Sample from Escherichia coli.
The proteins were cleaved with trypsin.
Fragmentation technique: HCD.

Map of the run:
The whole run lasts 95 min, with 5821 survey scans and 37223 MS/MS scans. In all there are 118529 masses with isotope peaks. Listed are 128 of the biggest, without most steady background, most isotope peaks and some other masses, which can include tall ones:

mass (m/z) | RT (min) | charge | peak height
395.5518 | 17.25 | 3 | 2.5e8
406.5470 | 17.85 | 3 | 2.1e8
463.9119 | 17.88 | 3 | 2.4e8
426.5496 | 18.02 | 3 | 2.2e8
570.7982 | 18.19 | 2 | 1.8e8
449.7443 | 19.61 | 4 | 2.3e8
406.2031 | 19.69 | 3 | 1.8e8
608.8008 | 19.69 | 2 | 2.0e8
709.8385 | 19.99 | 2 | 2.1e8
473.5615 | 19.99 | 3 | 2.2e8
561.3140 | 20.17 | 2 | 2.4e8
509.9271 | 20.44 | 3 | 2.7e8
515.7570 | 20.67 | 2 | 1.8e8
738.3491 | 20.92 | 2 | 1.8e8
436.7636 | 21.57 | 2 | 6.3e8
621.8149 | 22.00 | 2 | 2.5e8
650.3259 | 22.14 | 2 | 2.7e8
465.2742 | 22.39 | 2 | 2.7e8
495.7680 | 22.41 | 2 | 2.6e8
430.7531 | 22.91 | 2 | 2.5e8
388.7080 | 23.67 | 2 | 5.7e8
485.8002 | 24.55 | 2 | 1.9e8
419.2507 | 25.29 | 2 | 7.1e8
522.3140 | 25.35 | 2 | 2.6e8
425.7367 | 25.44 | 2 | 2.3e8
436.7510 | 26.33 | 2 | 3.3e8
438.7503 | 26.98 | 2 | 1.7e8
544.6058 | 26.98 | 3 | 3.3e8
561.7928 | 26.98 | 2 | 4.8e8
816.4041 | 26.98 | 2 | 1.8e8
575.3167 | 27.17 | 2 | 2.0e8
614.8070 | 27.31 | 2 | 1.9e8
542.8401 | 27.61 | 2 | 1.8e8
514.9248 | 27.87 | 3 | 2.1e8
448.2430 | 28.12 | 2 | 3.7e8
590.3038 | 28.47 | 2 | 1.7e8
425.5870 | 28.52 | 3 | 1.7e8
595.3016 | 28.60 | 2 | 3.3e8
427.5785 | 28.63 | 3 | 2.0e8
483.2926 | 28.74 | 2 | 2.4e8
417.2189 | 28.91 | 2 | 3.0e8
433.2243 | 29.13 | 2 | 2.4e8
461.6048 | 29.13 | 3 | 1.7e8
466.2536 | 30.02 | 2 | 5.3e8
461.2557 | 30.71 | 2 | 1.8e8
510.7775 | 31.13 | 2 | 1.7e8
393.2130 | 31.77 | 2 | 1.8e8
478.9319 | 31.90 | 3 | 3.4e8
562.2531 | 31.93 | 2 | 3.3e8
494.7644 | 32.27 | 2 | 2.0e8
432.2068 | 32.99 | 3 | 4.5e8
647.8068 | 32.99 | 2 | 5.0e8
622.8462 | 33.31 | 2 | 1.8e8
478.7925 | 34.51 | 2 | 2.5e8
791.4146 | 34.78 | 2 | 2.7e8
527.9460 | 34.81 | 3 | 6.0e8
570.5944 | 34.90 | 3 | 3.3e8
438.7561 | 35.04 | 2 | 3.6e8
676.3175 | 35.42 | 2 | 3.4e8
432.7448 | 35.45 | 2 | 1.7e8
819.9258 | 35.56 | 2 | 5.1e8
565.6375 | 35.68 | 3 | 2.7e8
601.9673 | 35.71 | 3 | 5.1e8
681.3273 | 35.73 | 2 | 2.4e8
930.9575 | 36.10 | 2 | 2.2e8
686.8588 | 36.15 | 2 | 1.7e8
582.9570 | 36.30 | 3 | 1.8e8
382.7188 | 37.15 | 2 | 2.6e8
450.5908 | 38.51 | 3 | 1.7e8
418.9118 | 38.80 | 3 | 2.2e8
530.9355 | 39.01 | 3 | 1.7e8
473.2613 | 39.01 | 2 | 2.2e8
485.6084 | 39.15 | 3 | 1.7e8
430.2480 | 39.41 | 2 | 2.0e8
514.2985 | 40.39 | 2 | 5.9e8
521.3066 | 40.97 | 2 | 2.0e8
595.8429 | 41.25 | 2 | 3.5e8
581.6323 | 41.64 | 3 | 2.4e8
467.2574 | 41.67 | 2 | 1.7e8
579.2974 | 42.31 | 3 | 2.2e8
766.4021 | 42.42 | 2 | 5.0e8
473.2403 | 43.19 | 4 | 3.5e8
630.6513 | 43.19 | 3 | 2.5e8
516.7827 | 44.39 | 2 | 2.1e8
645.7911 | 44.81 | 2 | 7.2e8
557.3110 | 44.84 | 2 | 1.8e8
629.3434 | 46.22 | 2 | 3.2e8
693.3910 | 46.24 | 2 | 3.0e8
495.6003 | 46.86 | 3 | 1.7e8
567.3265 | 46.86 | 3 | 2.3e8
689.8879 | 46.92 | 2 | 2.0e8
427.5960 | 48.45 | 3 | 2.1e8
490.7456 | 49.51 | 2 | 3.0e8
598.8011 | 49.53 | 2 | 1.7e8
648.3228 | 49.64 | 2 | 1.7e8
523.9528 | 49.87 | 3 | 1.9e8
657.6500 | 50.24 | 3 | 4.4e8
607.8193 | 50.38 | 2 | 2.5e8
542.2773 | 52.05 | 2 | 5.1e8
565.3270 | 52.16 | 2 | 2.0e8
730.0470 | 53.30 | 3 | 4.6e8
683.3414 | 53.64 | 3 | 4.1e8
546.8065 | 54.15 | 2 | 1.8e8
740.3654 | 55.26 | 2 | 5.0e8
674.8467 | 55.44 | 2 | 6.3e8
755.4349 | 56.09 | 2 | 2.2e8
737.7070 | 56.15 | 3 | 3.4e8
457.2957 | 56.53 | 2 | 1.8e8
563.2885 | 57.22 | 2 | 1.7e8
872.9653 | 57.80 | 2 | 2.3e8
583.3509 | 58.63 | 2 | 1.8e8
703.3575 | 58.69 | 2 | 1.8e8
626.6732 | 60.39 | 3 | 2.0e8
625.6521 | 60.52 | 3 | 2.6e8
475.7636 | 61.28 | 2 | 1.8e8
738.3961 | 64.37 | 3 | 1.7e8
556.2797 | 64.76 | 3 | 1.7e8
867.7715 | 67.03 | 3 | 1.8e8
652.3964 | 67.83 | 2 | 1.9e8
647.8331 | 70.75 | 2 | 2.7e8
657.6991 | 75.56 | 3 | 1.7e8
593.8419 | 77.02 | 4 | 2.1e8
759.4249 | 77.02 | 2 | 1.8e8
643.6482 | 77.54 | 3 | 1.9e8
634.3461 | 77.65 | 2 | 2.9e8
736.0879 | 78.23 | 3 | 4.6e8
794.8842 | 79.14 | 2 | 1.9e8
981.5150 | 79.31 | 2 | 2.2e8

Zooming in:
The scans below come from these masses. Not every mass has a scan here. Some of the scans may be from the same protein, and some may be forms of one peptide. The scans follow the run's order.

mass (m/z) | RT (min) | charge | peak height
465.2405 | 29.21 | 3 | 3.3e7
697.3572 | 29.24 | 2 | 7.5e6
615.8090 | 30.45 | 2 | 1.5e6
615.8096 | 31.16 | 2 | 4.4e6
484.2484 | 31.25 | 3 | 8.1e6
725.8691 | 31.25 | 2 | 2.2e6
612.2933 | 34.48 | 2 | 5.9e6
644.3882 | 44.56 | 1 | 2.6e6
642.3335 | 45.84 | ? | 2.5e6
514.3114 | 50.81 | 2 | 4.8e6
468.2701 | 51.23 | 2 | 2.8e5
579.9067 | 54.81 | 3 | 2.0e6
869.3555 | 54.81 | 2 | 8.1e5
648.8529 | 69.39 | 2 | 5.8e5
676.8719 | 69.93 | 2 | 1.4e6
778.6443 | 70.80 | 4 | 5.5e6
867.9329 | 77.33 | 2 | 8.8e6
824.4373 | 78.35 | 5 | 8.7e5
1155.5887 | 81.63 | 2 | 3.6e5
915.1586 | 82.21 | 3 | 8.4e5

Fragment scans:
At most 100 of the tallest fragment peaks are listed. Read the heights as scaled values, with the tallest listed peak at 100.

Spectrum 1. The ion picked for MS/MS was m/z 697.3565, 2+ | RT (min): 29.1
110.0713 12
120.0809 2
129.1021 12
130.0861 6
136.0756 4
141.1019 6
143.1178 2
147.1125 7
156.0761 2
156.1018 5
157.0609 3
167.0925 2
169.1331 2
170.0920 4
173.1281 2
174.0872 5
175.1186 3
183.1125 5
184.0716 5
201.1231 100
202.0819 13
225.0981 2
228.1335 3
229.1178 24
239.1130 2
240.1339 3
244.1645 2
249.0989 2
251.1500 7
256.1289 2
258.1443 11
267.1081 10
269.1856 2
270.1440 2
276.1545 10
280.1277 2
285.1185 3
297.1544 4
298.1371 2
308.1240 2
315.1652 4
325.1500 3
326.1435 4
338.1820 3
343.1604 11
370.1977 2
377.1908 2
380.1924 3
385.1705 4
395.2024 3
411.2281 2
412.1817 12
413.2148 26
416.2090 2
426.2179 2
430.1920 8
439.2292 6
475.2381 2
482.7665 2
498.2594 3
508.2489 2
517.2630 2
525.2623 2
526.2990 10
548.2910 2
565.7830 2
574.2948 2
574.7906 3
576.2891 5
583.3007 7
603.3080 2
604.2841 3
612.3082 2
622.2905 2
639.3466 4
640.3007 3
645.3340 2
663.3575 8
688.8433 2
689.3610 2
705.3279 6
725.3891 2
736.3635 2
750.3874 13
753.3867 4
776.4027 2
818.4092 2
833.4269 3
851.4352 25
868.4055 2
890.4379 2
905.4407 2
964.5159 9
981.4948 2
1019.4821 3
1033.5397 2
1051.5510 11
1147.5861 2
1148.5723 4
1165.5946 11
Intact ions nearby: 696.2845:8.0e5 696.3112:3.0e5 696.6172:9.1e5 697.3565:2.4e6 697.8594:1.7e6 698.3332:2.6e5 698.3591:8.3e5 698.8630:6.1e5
Proposed sequence: DINSLTSHLHEK
Estimated confidence: very strong, 99%
From: Putative carbamoyltransferase YgeW (ygeW, Q8X6C0)
Marked peaks: immonium H (110.07), y1-H2O (129.10), y1-NH3 (130.09), y1 (147.11), int NS-CO (174.09), int NS-H2O (184.07), a2 (201.12), int NS (202.08), int SH (225.10), int IN (228.13), b2 (229.12), int HE-CO (239.11), int HE-H2O (249.10), int HL (251.15), y2-H2O (258.14), int HE (267.11), y2 (276.15), a3 (315.17), b3-H2O (325.15), int TSH (326.14), int SHL (338.18), b3 (343.16), int LHE (380.19), y3-H2O (395.20), b4-H2O (412.18), y3 (413.21), y7++ (426.22), b4 (430.19), int LTSH (439.23), int SHLH (475.24), y8++ (482.77), b5-H2O (525.26), y4 (526.30), y10-H2O++ (574.29), y10-NH3++ (574.79), y10++ (583.30), y5 (663.36), parent-NH3++ (688.84), y6 (750.39), y7-H2O (833.43), y7 (851.44), y8 (964.52), b9 (981.49), y9-H2O (1033.54), y9 (1051.55), y10-H2O (1147.59), y10-NH3 (1148.57), y10 (1165.59)

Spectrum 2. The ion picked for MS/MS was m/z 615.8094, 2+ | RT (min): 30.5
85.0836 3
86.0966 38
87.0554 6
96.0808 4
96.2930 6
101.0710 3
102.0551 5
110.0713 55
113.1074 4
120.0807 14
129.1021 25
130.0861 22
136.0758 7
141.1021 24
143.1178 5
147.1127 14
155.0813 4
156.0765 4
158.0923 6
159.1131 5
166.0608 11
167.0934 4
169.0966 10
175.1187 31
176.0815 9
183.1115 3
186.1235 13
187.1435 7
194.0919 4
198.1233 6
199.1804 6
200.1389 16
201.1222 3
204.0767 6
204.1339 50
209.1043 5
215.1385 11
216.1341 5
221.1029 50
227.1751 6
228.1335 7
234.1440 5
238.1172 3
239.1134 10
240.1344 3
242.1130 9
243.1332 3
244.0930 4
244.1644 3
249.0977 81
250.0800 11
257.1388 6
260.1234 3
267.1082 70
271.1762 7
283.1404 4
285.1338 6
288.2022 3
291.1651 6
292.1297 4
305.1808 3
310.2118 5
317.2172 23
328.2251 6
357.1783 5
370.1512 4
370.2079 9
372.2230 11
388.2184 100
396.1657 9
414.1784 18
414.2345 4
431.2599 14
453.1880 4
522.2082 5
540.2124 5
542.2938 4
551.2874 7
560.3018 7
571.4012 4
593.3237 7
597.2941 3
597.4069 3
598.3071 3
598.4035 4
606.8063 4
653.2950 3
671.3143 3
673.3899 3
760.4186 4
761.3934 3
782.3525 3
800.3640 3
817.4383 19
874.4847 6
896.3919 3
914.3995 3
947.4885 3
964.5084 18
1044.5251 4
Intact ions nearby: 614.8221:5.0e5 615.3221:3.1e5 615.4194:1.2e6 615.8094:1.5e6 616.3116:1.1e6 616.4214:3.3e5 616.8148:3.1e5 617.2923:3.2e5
Proposed sequence: unknown

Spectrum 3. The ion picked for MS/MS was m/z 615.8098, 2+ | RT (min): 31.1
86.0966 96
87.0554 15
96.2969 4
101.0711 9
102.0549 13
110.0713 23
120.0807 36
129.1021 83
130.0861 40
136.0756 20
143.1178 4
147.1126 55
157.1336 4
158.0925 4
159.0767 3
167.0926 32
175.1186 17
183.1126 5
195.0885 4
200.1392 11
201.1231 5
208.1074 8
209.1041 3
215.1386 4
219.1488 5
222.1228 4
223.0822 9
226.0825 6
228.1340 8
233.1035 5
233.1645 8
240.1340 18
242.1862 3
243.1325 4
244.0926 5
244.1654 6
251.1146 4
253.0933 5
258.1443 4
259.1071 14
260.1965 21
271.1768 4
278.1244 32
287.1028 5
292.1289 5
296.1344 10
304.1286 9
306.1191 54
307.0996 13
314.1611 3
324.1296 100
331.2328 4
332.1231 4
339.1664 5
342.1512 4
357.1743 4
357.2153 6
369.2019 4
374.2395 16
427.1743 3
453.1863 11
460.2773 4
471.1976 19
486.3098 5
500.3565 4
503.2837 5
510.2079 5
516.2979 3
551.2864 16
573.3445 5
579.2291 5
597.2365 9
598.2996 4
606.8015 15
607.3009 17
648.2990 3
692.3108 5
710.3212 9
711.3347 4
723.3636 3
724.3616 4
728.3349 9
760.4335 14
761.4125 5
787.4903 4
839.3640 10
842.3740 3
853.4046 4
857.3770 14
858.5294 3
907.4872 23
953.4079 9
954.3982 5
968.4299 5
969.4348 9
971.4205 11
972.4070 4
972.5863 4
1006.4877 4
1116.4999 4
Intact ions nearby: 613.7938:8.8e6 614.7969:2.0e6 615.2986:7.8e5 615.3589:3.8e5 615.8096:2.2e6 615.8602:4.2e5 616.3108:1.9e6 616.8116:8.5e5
Proposed sequence: EH(+57.02)FGSLENLK
Estimated confidence: moderate, 70%
Lower-ranked matches: (+57.02)-EHFGSLENLK [very weak, 5%]; anything else [very weak, 25%]
Positional isomers that this scan does not fully resolve.
From: Putative carbamoyltransferase YgeW (ygeW, Q8X6C0), if the peptide is right
Marked peaks (first sequence): immonium L/I (86.10), immonium N (87.06), a1 (102.05), immonium H (110.07), immonium F (120.08), y1-H2O (129.10), y1-NH3 (130.09), y1 (147.11), int SL-H2O (183.11), int NL-CO (200.14), int SL (201.12), int LE-CO (215.14), int EN-H2O (226.08), int NL (228.13), int GSL-H2O (240.13), y2-H2O (242.19), int LE (243.13), int EN (244.09), int GSL (258.14), y2 (260.20), int FGS (292.13), a2 (296.13), b2-H2O (306.12), b2 (324.13), int LEN-H2O (339.17), int LEN (357.17), y3-NH3 (357.22), y3 (374.24), b3-H2O (453.19), b3 (471.20), y4 (503.28), b4-H2O (510.21), y9++ (551.29), b5-H2O (597.24), parent-H2O++ (606.80), parent-NH3++ (607.30), b6-H2O (710.32), b6 (728.33), b7-H2O (839.36), b7 (857.38), y8 (907.49), b8-H2O (953.41), b8-NH3 (954.40), b8 (971.42)

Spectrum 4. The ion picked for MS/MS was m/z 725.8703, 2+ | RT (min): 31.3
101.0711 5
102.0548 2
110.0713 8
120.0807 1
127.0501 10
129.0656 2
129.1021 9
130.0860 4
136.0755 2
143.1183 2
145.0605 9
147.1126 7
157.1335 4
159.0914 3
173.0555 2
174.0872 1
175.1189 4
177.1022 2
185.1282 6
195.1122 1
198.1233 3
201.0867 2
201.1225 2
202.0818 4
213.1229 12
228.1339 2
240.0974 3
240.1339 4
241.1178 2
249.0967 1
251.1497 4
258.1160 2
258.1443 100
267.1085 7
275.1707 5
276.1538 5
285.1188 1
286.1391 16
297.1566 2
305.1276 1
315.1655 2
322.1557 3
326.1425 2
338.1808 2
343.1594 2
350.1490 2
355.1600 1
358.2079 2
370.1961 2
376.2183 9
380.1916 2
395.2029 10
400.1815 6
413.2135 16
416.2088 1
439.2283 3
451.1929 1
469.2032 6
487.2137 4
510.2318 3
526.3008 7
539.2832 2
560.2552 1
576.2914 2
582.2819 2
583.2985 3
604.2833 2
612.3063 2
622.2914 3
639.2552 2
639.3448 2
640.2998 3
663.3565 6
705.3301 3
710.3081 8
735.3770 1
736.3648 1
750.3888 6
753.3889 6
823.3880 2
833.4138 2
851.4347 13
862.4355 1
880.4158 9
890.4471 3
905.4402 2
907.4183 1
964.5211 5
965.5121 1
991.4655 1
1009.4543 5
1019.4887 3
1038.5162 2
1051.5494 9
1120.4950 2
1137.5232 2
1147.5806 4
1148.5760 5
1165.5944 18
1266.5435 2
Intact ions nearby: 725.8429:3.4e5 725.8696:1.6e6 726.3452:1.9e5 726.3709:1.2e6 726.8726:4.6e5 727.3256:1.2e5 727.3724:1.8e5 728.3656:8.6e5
Against scan 1, this peptide measures about 57.03 Da heavier. The peaks in common include scan 1's y4, y5, y6, y7, y8, y9, y10 and y10++. Moved by the same mass: scan 1's b2 to 286.14, b3 to 400.18, b4 to 487.21, b9 to 1038.52.
Proposed sequence: (+57.02)-DINSLTSHLHEK
Estimated confidence: strong, 85%
Lower-ranked matches: anything else [very weak, 15%]
From: Putative carbamoyltransferase YgeW (ygeW, Q8X6C0)
Marked peaks: immonium E (102.05), immonium H (110.07), y1-H2O (129.10), y1-NH3 (130.09), a1 (145.06), y1 (147.11), b1 (173.06), int NS-CO (174.09), int SL (201.12), int NS (202.08), int IN (228.13), int HE-H2O (249.10), int HL (251.15), a2 (258.14), int HE (267.11), y2 (276.15), b2 (286.14), int INS-H2O (297.16), int INS (315.17), int TSH (326.14), int SHL (338.18), int LHE (380.19), y3-H2O (395.20), b3 (400.18), y3 (413.21), int LTSH (439.23), b4-H2O (469.20), b4 (487.21), y4 (526.30), b5-H2O (582.28), y10++ (583.30), y5 (663.36), y6 (750.39), y7 (851.43), b8-H2O (907.42), y8 (964.52), b9 (1038.52), y9 (1051.55), y10-H2O (1147.58), y10-NH3 (1148.58), y10 (1165.59)

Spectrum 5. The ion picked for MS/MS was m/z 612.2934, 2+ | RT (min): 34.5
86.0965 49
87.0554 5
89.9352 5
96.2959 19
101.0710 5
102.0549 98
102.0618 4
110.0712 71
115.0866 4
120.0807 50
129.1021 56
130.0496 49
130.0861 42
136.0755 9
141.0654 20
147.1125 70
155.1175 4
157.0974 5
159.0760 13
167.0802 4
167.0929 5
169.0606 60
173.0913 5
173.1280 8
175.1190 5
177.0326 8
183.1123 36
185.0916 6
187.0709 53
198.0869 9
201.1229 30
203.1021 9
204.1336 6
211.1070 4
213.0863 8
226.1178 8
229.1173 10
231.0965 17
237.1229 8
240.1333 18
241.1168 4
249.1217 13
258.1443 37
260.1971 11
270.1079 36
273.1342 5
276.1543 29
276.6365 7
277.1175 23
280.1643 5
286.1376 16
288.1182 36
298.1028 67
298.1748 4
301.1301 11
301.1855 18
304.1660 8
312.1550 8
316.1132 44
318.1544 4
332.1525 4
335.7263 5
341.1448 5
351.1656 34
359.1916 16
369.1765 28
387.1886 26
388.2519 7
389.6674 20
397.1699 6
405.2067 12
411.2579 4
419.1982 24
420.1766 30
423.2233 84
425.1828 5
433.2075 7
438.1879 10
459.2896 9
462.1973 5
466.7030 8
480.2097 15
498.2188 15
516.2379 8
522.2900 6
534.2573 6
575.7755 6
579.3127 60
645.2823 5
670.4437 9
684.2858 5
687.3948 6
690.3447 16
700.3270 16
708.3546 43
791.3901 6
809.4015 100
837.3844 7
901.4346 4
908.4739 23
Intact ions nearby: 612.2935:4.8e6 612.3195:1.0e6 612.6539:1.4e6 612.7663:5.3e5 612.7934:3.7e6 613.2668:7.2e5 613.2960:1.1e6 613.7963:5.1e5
Proposed sequence: EGEVTEGVFEK
Estimated confidence: very strong, 99%
From: Putative carbamoyltransferase YgeW (ygeW, Q8X6C0)
Marked peaks: a1 (102.05), immonium F (120.08), y1-H2O (129.10), y1-NH3 (130.09), y1 (147.11), int GV (157.10), a2 (159.08), b2-H2O (169.06), int VT-CO (173.13), int VT-H2O (183.11), b2 (187.07), int VT (201.12), int TE-CO (203.10), int EV-H2O (211.11), int TE-H2O (213.09), int EV (229.12), int TE (231.10), int FE-CO (249.12), y2-H2O (258.14), y2 (276.15), int FE (277.12), int GEV (286.14), a3 (288.12), b3-H2O (298.10), int GVF (304.17), b3 (316.11), int GEVT (387.19), b4-H2O (397.17), y7++ (405.21), y3 (423.22), int EGVF (433.21), b5-H2O (498.22), y4 (522.29), y5 (579.31), b7-H2O (684.29), y6-H2O (690.34), y6 (708.35), y7-H2O (791.39), y7 (809.40), y8 (908.47)

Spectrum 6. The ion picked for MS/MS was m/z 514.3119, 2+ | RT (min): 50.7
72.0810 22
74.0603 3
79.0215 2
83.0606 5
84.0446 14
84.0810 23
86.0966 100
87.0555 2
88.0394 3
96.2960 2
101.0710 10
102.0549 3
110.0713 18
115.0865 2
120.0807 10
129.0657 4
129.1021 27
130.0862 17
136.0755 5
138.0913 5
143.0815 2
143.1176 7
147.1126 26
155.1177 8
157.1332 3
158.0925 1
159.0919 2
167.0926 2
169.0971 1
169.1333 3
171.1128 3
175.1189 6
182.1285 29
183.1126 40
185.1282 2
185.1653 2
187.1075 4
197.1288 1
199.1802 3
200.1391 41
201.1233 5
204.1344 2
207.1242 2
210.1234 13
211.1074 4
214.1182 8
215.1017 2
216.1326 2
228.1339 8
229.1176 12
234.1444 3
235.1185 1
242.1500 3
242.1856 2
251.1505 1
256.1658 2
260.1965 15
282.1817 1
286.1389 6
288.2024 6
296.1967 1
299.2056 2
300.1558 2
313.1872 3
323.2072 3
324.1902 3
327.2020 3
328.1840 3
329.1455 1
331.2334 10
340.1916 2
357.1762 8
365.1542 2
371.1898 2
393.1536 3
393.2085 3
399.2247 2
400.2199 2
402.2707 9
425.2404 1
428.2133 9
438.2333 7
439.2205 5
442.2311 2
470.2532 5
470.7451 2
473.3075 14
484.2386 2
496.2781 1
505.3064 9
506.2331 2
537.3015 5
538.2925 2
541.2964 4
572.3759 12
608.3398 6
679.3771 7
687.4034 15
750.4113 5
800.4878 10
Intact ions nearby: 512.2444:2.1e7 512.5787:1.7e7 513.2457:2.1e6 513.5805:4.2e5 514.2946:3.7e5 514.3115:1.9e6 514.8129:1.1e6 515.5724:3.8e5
Proposed sequence: QVLDVAAALK
Estimated confidence: very strong, 99%
From: Putative carbamoyltransferase YgeW (ygeW, Q8X6C0)
Marked peaks: immonium V (72.08), immonium Q-NH3 (84.04), immonium K-NH3 (84.08), immonium L/I (86.10), immonium D (88.04), a1 (101.07), int AA-CO (115.09), y1-H2O (129.10), y1-NH3 (130.09), int AA (143.08), int VA-CO (143.12), y1 (147.11), int AL-CO (157.13), int VA (171.11), int AL (185.13), int DV-CO (187.11), a2 (200.14), int LD-CO (201.12), b2-H2O (210.12), b2-NH3 (211.11), int AAA (214.12), int DV (215.10), b2 (228.13), int LD (229.12), int VAA (242.15), y2-H2O (242.19), int AAL (256.17), y2 (260.20), int DVA (286.14), int VAAA (313.19), b3-H2O (323.21), b3-NH3 (324.19), int AAAL (327.20), int VLD (328.18), y3 (331.23), int DVAA (357.18), int LDVA (399.22), y4 (402.27), b4-H2O (438.23), b4-NH3 (439.22), y5 (473.31), parent-H2O++ (505.31), b5-H2O (537.30), y6 (572.38), b6-H2O (608.34), b7-H2O (679.38), y7 (687.40), b8-H2O (750.41), y8 (800.49)

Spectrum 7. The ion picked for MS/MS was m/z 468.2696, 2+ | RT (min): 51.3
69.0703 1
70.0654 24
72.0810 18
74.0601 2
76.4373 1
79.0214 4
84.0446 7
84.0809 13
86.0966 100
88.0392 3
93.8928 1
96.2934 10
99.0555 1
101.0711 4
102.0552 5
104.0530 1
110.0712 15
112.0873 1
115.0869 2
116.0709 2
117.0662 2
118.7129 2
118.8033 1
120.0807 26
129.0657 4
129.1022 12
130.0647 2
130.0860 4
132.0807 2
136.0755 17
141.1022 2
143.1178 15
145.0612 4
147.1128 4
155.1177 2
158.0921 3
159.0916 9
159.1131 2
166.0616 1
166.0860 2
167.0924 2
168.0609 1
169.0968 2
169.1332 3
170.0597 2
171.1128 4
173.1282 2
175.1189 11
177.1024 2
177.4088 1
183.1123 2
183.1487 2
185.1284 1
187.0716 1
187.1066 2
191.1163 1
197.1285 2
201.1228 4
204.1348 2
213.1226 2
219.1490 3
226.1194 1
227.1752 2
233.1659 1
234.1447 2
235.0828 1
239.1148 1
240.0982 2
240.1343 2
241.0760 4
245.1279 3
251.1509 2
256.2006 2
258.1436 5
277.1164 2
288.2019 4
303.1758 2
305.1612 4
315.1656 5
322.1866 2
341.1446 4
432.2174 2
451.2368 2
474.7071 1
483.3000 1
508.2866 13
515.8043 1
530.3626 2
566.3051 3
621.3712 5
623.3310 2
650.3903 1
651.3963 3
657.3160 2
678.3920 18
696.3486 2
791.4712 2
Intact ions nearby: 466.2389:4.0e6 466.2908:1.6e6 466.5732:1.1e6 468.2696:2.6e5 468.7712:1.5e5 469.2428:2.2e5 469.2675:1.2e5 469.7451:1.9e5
Proposed sequence: SGLGISVFR
Estimated confidence: very strong, 99%
From: Putative carbamoyltransferase YgeW (ygeW, Q8X6C0)
Marked peaks: immonium V (72.08), immonium L/I (86.10), immonium R-NH3 (112.09), a2 (117.07), immonium F (120.08), int GL-CO (143.12), b2 (145.06), y1-NH3 (158.09), int SV-CO (159.11), int SV-H2O (169.10), int GL (171.11), int IS-CO (173.13), y1 (175.12), int IS-H2O (183.11), int SV (187.11), int IS (201.12), b3-H2O (240.13), b3 (258.14), y2-NH3 (305.16), b4 (315.17), y2 (322.19), y4 (508.29), y5 (621.37), y6 (678.39), y7 (791.47)

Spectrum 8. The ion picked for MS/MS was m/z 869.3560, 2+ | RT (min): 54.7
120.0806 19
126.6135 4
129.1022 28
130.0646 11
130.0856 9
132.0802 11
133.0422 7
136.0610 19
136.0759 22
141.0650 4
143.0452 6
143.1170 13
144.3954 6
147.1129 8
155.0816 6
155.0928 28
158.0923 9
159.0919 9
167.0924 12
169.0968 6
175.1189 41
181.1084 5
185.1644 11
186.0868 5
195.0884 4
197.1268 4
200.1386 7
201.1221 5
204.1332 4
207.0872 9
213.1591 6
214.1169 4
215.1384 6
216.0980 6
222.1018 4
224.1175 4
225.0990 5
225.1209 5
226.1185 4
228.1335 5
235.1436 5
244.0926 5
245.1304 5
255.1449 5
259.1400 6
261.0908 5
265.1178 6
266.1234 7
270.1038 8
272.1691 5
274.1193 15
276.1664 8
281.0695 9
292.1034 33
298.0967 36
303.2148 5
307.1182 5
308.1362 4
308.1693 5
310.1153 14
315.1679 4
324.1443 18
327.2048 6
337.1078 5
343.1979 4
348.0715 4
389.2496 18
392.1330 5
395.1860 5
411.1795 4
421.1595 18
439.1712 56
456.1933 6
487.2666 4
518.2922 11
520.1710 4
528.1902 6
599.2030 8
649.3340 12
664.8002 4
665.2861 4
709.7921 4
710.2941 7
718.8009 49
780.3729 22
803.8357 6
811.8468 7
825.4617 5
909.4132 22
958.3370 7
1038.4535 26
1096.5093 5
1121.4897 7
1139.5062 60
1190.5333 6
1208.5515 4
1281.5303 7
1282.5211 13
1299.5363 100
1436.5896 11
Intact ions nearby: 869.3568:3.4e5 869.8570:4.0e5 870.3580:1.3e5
Proposed sequence: DWHC(+57.02)TEEMMELTR
Estimated confidence: very strong, 99%
From: Putative carbamoyltransferase YgeW (ygeW, Q8X6C0)
Marked peaks: immonium C(cam) (133.04), y1-NH3 (158.09), immonium W (159.09), y1 (175.12), int LT-H2O (197.13), int LT (215.14), y2-NH3 (259.14), int EM (261.09), int HC(+57.02)-CO (270.10), a2 (274.12), y2 (276.17), int HC(+57.02) (298.10), int WH (324.14), y3 (389.25), int EMM (392.13), a3 (411.18), b3-H2O (421.16), b3 (439.17), y4 (518.29), int C(+57.02)TEE (520.17), int HC(+57.02)TE (528.19), b4 (599.20), y5 (649.33), y11-H2O++ (709.79), y11-NH3++ (710.29), y11++ (718.80), y6 (780.37), y12++ (811.85), y7 (909.41), b7 (958.34), y8 (1038.45), y9-H2O (1121.49), y9 (1139.51), y10-H2O (1281.53), y10-NH3 (1282.52), y10 (1299.54), y11 (1436.59)

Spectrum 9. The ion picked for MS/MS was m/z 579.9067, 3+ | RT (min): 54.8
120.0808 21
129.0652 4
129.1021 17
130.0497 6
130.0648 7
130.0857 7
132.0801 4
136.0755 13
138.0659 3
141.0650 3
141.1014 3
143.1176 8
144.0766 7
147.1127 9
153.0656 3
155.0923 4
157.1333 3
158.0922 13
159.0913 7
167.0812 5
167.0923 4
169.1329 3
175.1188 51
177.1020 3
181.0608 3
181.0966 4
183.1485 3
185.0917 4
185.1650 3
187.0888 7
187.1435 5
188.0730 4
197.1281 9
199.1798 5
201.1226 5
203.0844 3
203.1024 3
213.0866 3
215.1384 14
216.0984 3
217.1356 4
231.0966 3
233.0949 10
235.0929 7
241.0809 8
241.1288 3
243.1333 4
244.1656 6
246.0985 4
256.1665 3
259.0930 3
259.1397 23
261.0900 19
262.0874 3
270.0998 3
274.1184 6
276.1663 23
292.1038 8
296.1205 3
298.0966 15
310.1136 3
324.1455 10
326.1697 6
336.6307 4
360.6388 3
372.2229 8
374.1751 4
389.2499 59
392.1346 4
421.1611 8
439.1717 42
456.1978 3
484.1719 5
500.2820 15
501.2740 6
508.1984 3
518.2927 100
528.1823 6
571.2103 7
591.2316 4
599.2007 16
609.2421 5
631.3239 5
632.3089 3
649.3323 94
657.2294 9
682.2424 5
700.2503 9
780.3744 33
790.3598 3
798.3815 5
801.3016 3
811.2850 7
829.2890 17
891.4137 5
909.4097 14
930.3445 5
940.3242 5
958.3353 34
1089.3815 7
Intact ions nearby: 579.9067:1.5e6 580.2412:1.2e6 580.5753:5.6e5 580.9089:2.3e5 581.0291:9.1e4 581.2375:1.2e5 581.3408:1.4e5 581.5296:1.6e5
The same neutral mass as scan 8, at another charge and at about the same time. The peaks in common include that scan's b7, y1, y2, y3, y4, y5, y6 and y7.
Proposed sequence: DWHC(+57.02)TEEMMELTR
Estimated confidence: very strong, 99%
From: Putative carbamoyltransferase YgeW (ygeW, Q8X6C0)
Marked peaks: y1-NH3 (158.09), immonium W (159.09), y1 (175.12), int LT-CO (187.14), int LT-H2O (197.13), int TE-CO (203.10), int TE-H2O (213.09), int LT (215.14), int TE (231.10), int EM-CO (233.09), int EE-H2O (241.08), int EL (243.13), int EE (259.09), y2-NH3 (259.14), int EM (261.09), int C(+57.02)T (262.09), int HC(+57.02)-CO (270.10), a2 (274.12), y2 (276.17), int HC(+57.02) (298.10), int WH (324.15), y3-NH3 (372.22), int MEL (374.18), y3 (389.25), b3-H2O (421.16), b3 (439.17), int WHC(+57.02) (484.17), y4-H2O (500.28), y4 (518.29), a4 (571.21), b4 (599.20), y5-H2O (631.32), y5-NH3 (632.31), y5 (649.33), b5-H2O (682.24), b5 (700.25), y6 (780.37), a6 (801.30), b6-H2O (811.29), b6 (829.29), y7-H2O (891.41), y7 (909.41), a7 (930.34), b7-H2O (940.32), b7 (958.34), b8 (1089.38)

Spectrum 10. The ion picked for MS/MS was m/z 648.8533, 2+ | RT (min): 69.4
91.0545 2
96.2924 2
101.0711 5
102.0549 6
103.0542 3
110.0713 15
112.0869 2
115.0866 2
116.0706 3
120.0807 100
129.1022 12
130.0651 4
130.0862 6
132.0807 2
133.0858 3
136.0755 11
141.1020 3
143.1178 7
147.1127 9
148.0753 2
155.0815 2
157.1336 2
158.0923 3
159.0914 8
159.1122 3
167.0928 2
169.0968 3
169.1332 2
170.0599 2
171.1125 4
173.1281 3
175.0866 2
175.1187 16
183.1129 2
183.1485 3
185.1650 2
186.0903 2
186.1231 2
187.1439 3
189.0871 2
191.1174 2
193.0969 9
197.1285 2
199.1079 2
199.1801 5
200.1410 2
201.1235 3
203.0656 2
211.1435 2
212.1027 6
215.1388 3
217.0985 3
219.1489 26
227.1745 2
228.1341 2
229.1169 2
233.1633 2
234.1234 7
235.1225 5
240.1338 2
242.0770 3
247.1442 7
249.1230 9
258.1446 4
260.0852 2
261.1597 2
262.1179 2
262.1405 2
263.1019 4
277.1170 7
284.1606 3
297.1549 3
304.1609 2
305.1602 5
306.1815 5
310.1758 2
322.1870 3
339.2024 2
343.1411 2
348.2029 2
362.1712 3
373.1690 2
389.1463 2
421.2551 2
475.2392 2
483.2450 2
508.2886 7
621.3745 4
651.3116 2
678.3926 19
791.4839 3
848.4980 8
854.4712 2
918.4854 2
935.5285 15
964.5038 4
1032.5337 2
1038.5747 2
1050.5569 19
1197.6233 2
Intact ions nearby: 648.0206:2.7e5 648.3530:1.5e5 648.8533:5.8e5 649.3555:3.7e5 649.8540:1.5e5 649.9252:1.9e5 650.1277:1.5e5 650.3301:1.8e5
Compared with scan 7, this peptide measures about 361.17 Da heavier. Recurring here: that scan's y1, y2, y4, y5, y6 and y7.
Proposed sequence: VFN(+0.98)SGLGISVFR
Estimated confidence: very strong, 99%
From: Putative carbamoyltransferase YgeW (ygeW, Q8X6C0)
Marked peaks: immonium R-NH3 (112.09), immonium F (120.08), int GL-CO (143.12), y1-NH3 (158.09), int GL (171.11), int IS-CO (173.13), y1 (175.12), int IS-H2O (183.11), int IS (201.12), int N(+0.98)S (203.07), a2 (219.15), int GLG (228.13), int SGL-H2O (240.13), int N(+0.98)SG-H2O (242.08), b2 (247.14), int SGL (258.14), int N(+0.98)SG (260.09), int FN(+0.98) (263.10), y2-NH3 (305.16), y2 (322.19), b3 (362.17), int N(+0.98)SGL (373.17), y3 (421.26), y4 (508.29), y5 (621.37), y6 (678.39), y7 (791.48), y8 (848.50), y9 (935.53), y10 (1050.56), y11 (1197.62)

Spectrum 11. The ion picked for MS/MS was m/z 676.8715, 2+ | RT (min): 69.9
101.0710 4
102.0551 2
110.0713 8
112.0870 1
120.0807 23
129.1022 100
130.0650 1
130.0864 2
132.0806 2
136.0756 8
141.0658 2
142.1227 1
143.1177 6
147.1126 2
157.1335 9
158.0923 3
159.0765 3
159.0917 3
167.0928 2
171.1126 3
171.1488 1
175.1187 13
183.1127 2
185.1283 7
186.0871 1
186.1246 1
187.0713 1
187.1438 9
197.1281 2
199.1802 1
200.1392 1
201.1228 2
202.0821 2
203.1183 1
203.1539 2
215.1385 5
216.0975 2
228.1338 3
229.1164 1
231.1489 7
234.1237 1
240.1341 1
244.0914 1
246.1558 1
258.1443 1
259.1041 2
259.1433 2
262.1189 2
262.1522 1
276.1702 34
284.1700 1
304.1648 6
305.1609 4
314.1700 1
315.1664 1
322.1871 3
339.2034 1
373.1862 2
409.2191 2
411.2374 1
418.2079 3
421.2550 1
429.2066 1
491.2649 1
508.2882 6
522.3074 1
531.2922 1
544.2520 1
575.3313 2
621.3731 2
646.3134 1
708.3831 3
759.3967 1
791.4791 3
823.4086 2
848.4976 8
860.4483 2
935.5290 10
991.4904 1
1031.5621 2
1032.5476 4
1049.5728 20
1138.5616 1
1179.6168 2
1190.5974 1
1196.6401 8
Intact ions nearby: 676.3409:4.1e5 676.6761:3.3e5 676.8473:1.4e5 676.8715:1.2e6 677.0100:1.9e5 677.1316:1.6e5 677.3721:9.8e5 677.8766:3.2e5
Compared with scan 10, the neutral mass is about 56.04 Da heavier. Shared peaks include scan 10's y1, y2, y3, y4, y5, y7, y8 and y9. Moved by the same mass: that scan's b3 to 418.21.
Proposed sequence: (+57.02)-VFNSGLGISVFR
Estimated confidence: strong, 85%
Lower-ranked matches: anything else [very weak, 15%]
From: Putative carbamoyltransferase YgeW (ygeW, Q8X6C0)
Marked peaks: immonium R-NH3 (112.09), immonium F (120.08), a1 (129.10), int GL-CO (143.12), y1-NH3 (158.09), int GL (171.11), y1 (175.12), int IS-H2O (183.11), int IS (201.12), int NS (202.08), int GLG (228.13), int FN-CO (234.12), int SGL-H2O (240.13), int SGL (258.14), int NSG (259.10), int FN (262.12), a2 (276.17), b2 (304.16), y2-NH3 (305.16), int SGLG (315.17), y2 (322.19), b3 (418.21), y3 (421.26), y4-NH3 (491.26), y4 (508.29), b5-H2O (544.25), y5 (621.37), y7 (791.48), y8 (848.50), y9 (935.53), y10-NH3 (1032.55), y10 (1049.57), y11-NH3 (1179.62), y11 (1196.64)

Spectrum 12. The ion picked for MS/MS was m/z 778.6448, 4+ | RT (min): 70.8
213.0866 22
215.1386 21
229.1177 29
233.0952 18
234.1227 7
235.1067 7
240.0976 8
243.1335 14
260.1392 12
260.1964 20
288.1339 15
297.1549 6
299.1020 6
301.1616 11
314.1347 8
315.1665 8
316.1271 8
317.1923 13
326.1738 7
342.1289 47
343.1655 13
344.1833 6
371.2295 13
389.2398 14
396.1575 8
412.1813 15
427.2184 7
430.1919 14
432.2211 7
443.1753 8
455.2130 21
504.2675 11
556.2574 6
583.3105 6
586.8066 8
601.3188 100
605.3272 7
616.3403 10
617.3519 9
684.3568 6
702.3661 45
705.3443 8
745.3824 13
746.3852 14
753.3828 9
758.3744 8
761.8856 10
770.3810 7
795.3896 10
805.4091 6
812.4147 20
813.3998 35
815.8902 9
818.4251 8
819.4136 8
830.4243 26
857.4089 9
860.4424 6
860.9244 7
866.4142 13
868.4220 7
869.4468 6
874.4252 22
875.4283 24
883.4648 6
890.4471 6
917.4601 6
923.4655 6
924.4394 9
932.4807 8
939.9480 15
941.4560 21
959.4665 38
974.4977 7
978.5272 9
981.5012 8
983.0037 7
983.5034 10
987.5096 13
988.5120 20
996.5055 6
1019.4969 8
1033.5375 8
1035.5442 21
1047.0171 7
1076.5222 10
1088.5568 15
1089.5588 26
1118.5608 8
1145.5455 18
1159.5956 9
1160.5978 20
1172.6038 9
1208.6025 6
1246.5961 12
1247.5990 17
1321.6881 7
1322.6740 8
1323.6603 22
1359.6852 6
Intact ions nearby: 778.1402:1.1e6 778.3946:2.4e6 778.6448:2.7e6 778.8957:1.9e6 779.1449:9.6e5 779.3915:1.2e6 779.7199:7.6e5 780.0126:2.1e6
Proposed sequence: DINSLTSHLHEKDFLLTWEQTPDELK isolated at M+2
Estimated confidence: very strong, 99%
From: Putative carbamoyltransferase YgeW (ygeW, Q8X6C0)
Marked peaks: int PD (213.09), int LT (215.14), b2 (229.12), int EL (243.13), int TW-CO (260.14), y2 (260.20), int TW (288.13), y5++ (301.16), int TPD (314.13), a3 (315.17), int WE (316.13), int PDE (342.13), b3 (343.17), y3-H2O (371.23), y3 (389.24), b4-H2O (412.18), b4 (430.19), int TPDE (443.18), int PDEL (455.21), y4 (504.27), y5-H2O (583.31), y5 (601.32), y6-H2O (684.36), y6 (702.37), y7-H2O (812.41), y7-NH3 (813.40), y7 (830.42), b8 (868.42), b22+++ (869.45), b16-H2O++ (923.47), b16++ (932.48), y8-H2O (941.46), y8 (959.47), b17-NH3++ (974.50), b9 (981.50), b17++ (983.00), b17++ 13C (983.50), y16-H2O++ (987.51), y16++ (996.51), b10 (1118.56), y9 (1145.55), y10 (1246.60), b11 (1247.60), y11 (1359.69)

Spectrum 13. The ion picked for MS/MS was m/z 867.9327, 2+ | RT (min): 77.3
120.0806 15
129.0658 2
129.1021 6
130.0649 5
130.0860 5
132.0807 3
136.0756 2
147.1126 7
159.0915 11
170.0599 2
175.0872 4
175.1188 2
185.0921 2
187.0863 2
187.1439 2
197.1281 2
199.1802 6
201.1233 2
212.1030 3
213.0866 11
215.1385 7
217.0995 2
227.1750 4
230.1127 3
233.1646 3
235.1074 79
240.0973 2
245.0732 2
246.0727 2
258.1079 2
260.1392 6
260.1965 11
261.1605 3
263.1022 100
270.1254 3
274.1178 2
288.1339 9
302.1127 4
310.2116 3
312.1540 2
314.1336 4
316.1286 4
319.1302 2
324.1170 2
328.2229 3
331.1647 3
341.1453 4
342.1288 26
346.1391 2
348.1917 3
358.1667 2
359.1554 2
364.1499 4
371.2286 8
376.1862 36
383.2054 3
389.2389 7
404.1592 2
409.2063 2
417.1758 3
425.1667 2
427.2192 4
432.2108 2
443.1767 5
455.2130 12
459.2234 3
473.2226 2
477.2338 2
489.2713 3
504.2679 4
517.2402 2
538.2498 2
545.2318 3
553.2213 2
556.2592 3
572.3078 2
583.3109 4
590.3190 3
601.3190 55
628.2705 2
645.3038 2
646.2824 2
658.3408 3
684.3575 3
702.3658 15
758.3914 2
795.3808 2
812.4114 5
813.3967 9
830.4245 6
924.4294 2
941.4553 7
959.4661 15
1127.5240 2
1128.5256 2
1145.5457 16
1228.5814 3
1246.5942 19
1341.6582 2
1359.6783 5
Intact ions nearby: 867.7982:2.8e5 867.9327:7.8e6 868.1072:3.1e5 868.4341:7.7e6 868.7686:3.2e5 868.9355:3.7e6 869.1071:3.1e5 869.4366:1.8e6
Proposed sequence: DFLLTWEQTPDELK
Estimated confidence: very strong, 99%
From: Putative carbamoyltransferase YgeW (ygeW, Q8X6C0)
Marked peaks: immonium F (120.08), y1-H2O (129.10), y1-NH3 (130.09), y1 (147.11), immonium W (159.09), int PD-CO (185.09), int LT-CO (187.14), int LT-H2O (197.13), int LL-CO (199.18), int QT-H2O (212.10), int PD (213.09), int LT (215.14), int LL (227.18), int QT (230.11), int FL-CO (233.16), a2 (235.11), int EQ-H2O (240.10), int EQ (258.11), int TW-CO (260.14), y2 (260.20), int FL (261.16), b2 (263.10), int TW-H2O (270.13), int TW (288.13), int LLT-H2O (310.21), int TPD (314.13), int WE (316.13), int PDE-H2O (324.12), int LLT (328.22), int EQT-H2O (341.15), int PDE (342.13), a3 (348.19), int EQT (359.16), y3-H2O (371.23), b3 (376.19), y3 (389.24), int TWE (417.18), int TPDE (443.18), int PDEL (455.21), b4 (489.27), y4 (504.27), int TWEQ (545.23), b5-H2O (572.31), y5-H2O (583.31), b5 (590.32), y5 (601.32), y6-H2O (684.36), y6 (702.37), b6-H2O (758.39), y7-H2O (812.41), y7-NH3 (813.40), y7 (830.42), y8-H2O (941.46), y8 (959.47), y9-NH3 (1128.53), y9 (1145.55), y10-H2O (1228.58), y10 (1246.59), y11-H2O (1341.66), y11 (1359.68)

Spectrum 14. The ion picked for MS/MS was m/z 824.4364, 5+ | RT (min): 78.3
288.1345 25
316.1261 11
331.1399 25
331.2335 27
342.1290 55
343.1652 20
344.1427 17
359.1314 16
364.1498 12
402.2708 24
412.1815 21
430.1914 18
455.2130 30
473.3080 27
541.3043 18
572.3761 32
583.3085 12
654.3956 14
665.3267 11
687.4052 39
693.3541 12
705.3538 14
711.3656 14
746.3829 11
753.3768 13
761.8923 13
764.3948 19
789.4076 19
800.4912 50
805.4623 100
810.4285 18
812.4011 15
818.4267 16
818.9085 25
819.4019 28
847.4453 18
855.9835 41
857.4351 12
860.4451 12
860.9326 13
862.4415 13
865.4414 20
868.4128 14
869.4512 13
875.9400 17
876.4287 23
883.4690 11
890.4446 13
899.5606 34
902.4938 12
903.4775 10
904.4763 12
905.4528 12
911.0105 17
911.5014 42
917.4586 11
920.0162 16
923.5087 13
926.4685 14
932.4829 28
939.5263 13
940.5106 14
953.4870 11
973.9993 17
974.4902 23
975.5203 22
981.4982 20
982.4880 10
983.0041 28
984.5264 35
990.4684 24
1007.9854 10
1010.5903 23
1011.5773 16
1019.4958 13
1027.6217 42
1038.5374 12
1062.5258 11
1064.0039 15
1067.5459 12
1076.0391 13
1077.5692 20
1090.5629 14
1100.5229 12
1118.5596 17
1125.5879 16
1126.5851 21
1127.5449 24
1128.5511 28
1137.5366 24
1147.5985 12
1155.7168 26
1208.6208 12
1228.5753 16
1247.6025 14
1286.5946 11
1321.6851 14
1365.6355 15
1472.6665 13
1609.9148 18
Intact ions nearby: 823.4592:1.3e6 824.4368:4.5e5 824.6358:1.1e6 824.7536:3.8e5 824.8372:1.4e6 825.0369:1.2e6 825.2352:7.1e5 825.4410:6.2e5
Against scan 1, the neutral mass is about 2724.45 Da heavier. Shared peaks include scan 1's b3, b4 and b9.
Proposed sequence: DINSLTSHLHEKDFLLTWEQTPDELKQVLDVAAALK
Estimated confidence: very strong, 99%
From: Putative carbamoyltransferase YgeW (ygeW, Q8X6C0)
Marked peaks: int TW (288.13), int WE (316.13), y3 (331.23), int PDE (342.13), b3 (343.17), y4 (402.27), b4-H2O (412.18), b4 (430.19), int PDEL (455.21), y5 (473.31), y6 (572.38), int PDELK (583.31), y7 (687.41), int PDELKQ (711.37), y8 (800.49), y15++ (805.46), b14++ (819.40), y16++ (855.98), b8 (868.41), b15++ (875.94), y9 (899.56), y17-H2O++ (911.01), y17-NH3++ (911.50), y17++ (920.02), b16++ (932.48), b17-H2O++ (974.00), b17-NH3++ (974.49), y18-H2O++ (975.52), b9 (981.50), b17++ (983.00), y18++ (984.53), y10-NH3 (1010.59), y10 (1027.62), b18-NH3++ (1067.55), b18++ (1076.04), y19++ (1077.57), a10 (1090.56), b10 (1118.56), y11 (1155.72), b11 (1247.60), y15 (1609.91)

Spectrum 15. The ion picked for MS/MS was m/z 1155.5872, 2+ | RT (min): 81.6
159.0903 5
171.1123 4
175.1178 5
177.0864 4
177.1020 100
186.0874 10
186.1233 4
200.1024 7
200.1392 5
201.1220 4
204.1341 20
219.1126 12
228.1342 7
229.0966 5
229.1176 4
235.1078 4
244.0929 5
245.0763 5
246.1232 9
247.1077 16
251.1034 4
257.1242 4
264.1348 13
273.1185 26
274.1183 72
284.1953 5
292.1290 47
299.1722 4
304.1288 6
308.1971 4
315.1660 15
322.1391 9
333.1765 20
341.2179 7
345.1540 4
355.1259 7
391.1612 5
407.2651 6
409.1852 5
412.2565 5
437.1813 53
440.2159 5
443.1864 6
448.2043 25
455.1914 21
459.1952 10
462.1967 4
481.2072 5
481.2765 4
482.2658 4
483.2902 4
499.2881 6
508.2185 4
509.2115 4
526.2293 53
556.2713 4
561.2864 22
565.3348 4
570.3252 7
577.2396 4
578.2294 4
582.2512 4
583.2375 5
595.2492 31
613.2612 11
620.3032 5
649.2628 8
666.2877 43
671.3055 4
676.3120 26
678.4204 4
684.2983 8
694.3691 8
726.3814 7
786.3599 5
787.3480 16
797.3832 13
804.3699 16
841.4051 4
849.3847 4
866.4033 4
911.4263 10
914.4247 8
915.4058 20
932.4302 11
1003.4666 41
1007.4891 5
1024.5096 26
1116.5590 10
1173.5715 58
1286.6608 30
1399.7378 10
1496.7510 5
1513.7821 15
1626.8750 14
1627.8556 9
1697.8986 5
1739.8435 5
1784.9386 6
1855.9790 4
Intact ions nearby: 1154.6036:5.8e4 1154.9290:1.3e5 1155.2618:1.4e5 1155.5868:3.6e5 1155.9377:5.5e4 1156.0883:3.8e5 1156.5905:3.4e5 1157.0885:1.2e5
Proposed sequence: (+57.02)-FSYASALNLLGLAQQDLDEGK
Estimated confidence: moderate, 70%
Lower-ranked matches: anything else [very weak, 30%]
From: Putative carbamoyltransferase YgeW (ygeW, Q8X6C0), if the peptide is right
Marked peaks: int LG (171.11), a1 (177.10), y2-H2O (186.12), int AQ (200.10), int LN-CO (200.14), int DL-CO (201.12), y2 (204.13), int LN (228.13), int DL (229.12), int YA (235.11), int QD (244.09), int DE (245.08), int SY (251.10), int QQ (257.12), a2 (264.13), b2-H2O (274.12), int LLG (284.20), b2 (292.13), int ALN (299.17), int SYA-H2O (304.13), y3-H2O (315.17), int SYA (322.14), y3 (333.18), int LNL (341.22), int ALNL (412.26), b3-H2O (437.18), int AQQD (443.19), y4 (448.20), b3 (455.19), b4-H2O (508.22), b4 (526.23), y5 (561.29), b5-H2O (595.25), b5 (613.26), b6-H2O (666.29), y6 (676.31), b6 (684.30), y7-H2O (786.36), y7-NH3 (787.35), b7 (797.38), y7 (804.37), b8 (911.43), y8-H2O (914.42), y8-NH3 (915.41), y8 (932.43), y9 (1003.47), b9-NH3 (1007.49), b9 (1024.51), y10 (1116.56), y11 (1173.57), y12 (1286.66), y13 (1399.74), y14-NH3 (1496.75), y14 (1513.78), y15 (1626.88), y16 (1697.90), y17 (1784.94), y18 (1855.98)

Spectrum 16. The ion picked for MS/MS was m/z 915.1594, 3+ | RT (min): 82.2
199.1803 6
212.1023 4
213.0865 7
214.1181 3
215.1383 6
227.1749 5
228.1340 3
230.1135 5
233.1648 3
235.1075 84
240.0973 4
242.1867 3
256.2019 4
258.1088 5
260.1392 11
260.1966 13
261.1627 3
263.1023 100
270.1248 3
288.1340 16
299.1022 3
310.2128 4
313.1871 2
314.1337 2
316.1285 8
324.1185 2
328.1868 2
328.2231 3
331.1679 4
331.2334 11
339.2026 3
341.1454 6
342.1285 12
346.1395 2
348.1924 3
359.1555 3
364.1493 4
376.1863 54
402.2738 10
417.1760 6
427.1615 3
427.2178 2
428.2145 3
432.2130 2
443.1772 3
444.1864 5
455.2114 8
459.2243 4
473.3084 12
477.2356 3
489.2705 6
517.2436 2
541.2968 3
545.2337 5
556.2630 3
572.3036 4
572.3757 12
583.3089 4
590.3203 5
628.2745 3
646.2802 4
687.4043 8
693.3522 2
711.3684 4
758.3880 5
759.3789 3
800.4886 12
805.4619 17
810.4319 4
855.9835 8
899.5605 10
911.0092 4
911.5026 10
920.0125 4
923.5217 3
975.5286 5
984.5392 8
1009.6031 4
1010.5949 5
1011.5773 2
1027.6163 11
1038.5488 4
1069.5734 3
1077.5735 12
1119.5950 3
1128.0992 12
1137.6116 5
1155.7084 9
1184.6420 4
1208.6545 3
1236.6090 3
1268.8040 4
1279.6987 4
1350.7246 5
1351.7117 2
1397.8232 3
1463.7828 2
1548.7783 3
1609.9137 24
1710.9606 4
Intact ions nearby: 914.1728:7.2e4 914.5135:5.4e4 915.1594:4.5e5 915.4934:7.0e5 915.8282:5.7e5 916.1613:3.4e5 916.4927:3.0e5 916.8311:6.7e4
Compared with scan 13, this peptide measures about 1008.61 Da heavier. Shared peaks include that scan's b2, b3, b4, b5 and y2. Moved by the same mass: scan 13's y1 to 1155.71 (y11 here), y3 to 1397.82 (y13 here), y5 to 1609.91 (y15 here), y6 to 1710.96 (y16 here).
Proposed sequence: DFLLTWEQTPDELKQVLDVAAALK
Estimated confidence: very strong, 99%
From: Putative carbamoyltransferase YgeW (ygeW, Q8X6C0)
Marked peaks: int LL-CO (199.18), int QT-H2O (212.10), int PD (213.09), int AAA (214.12), int LT (215.14), int LL (227.17), int QV (228.13), int QT (230.11), a2 (235.11), int EQ-H2O (240.10), y2-H2O (242.19), int EQ (258.11), int TW-CO (260.14), y2 (260.20), b2 (263.10), int TW-H2O (270.12), int TW (288.13), int LLT-H2O (310.21), int VAAA (313.19), int TPD (314.13), int WE (316.13), int PDE-H2O (324.12), int VLD (328.19), int LLT (328.22), y3 (331.23), int EQT-H2O (341.15), int PDE (342.13), a3 (348.19), int EQT (359.16), b3 (376.19), y4 (402.27), int TWE (417.18), int TPDE (443.18), int WEQ (444.19), int PDEL (455.21), y5 (473.31), b4 (489.27), int TWEQ (545.23), b5-H2O (572.30), y6 (572.38), int PDELK (583.31), b5 (590.32), y7 (687.40), int PDELKQ (711.37), b6-H2O (758.39), y8 (800.49), y15++ (805.46), y16++ (855.98), y9 (899.56), y17-H2O++ (911.01), y17-NH3++ (911.50), y17++ (920.01), y18-H2O++ (975.53), y18++ (984.54), y10-H2O (1009.60), y10-NH3 (1010.59), y10 (1027.62), y19++ (1077.57), y20-NH3++ (1119.60), y20++ (1128.10), y11 (1155.71), y21++ (1184.64), y12 (1268.80), y13 (1397.82), y15 (1609.91), y16 (1710.96)

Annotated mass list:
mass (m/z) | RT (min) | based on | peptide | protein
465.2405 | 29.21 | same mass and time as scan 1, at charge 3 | DINSLTSHLHEK | ygeW
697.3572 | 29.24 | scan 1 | DINSLTSHLHEK | ygeW
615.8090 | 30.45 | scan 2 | not assigned | -
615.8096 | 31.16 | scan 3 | EH(+57.02)FGSLENLK (uncertain) | ygeW, if the peptide is right
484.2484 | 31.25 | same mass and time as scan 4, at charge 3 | (+57.02)-DINSLTSHLHEK | ygeW
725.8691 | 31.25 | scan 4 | (+57.02)-DINSLTSHLHEK | ygeW
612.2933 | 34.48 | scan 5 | EGEVTEGVFEK | ygeW
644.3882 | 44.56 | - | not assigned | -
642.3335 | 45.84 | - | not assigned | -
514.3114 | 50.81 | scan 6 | QVLDVAAALK | ygeW
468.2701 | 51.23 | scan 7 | SGLGISVFR | ygeW
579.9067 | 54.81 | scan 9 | DWHC(+57.02)TEEMMELTR | ygeW
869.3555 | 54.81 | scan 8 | DWHC(+57.02)TEEMMELTR | ygeW
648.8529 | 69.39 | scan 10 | VFN(+0.98)SGLGISVFR | ygeW
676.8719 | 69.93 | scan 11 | (+57.02)-VFNSGLGISVFR | ygeW
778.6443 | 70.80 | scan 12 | DINSLTSHLHEKDFLLTWEQTPDELK isolated at M+2 | ygeW
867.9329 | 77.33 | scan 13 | DFLLTWEQTPDELK | ygeW
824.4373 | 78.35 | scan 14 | DINSLTSHLHEKDFLLTWEQTPDELKQVLDVAAALK | ygeW
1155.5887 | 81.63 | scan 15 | (+57.02)-FSYASALNLLGLAQQDLDEGK (uncertain) | ygeW, if the peptide is right
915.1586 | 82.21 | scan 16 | DFLLTWEQTPDELKQVLDVAAALK | ygeW

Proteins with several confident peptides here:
- Scans 1, 4, 5, 6, 7, 8, 9, 10, 11, 12, 13, 14 and 16: 10 peptides of Putative carbamoyltransferase YgeW (ygeW, Q8X6C0). These scans cover residues 11-46, 57-68, 309-321 and 342-352 of its 396 residues. Scans 3 and 15 may belong here too.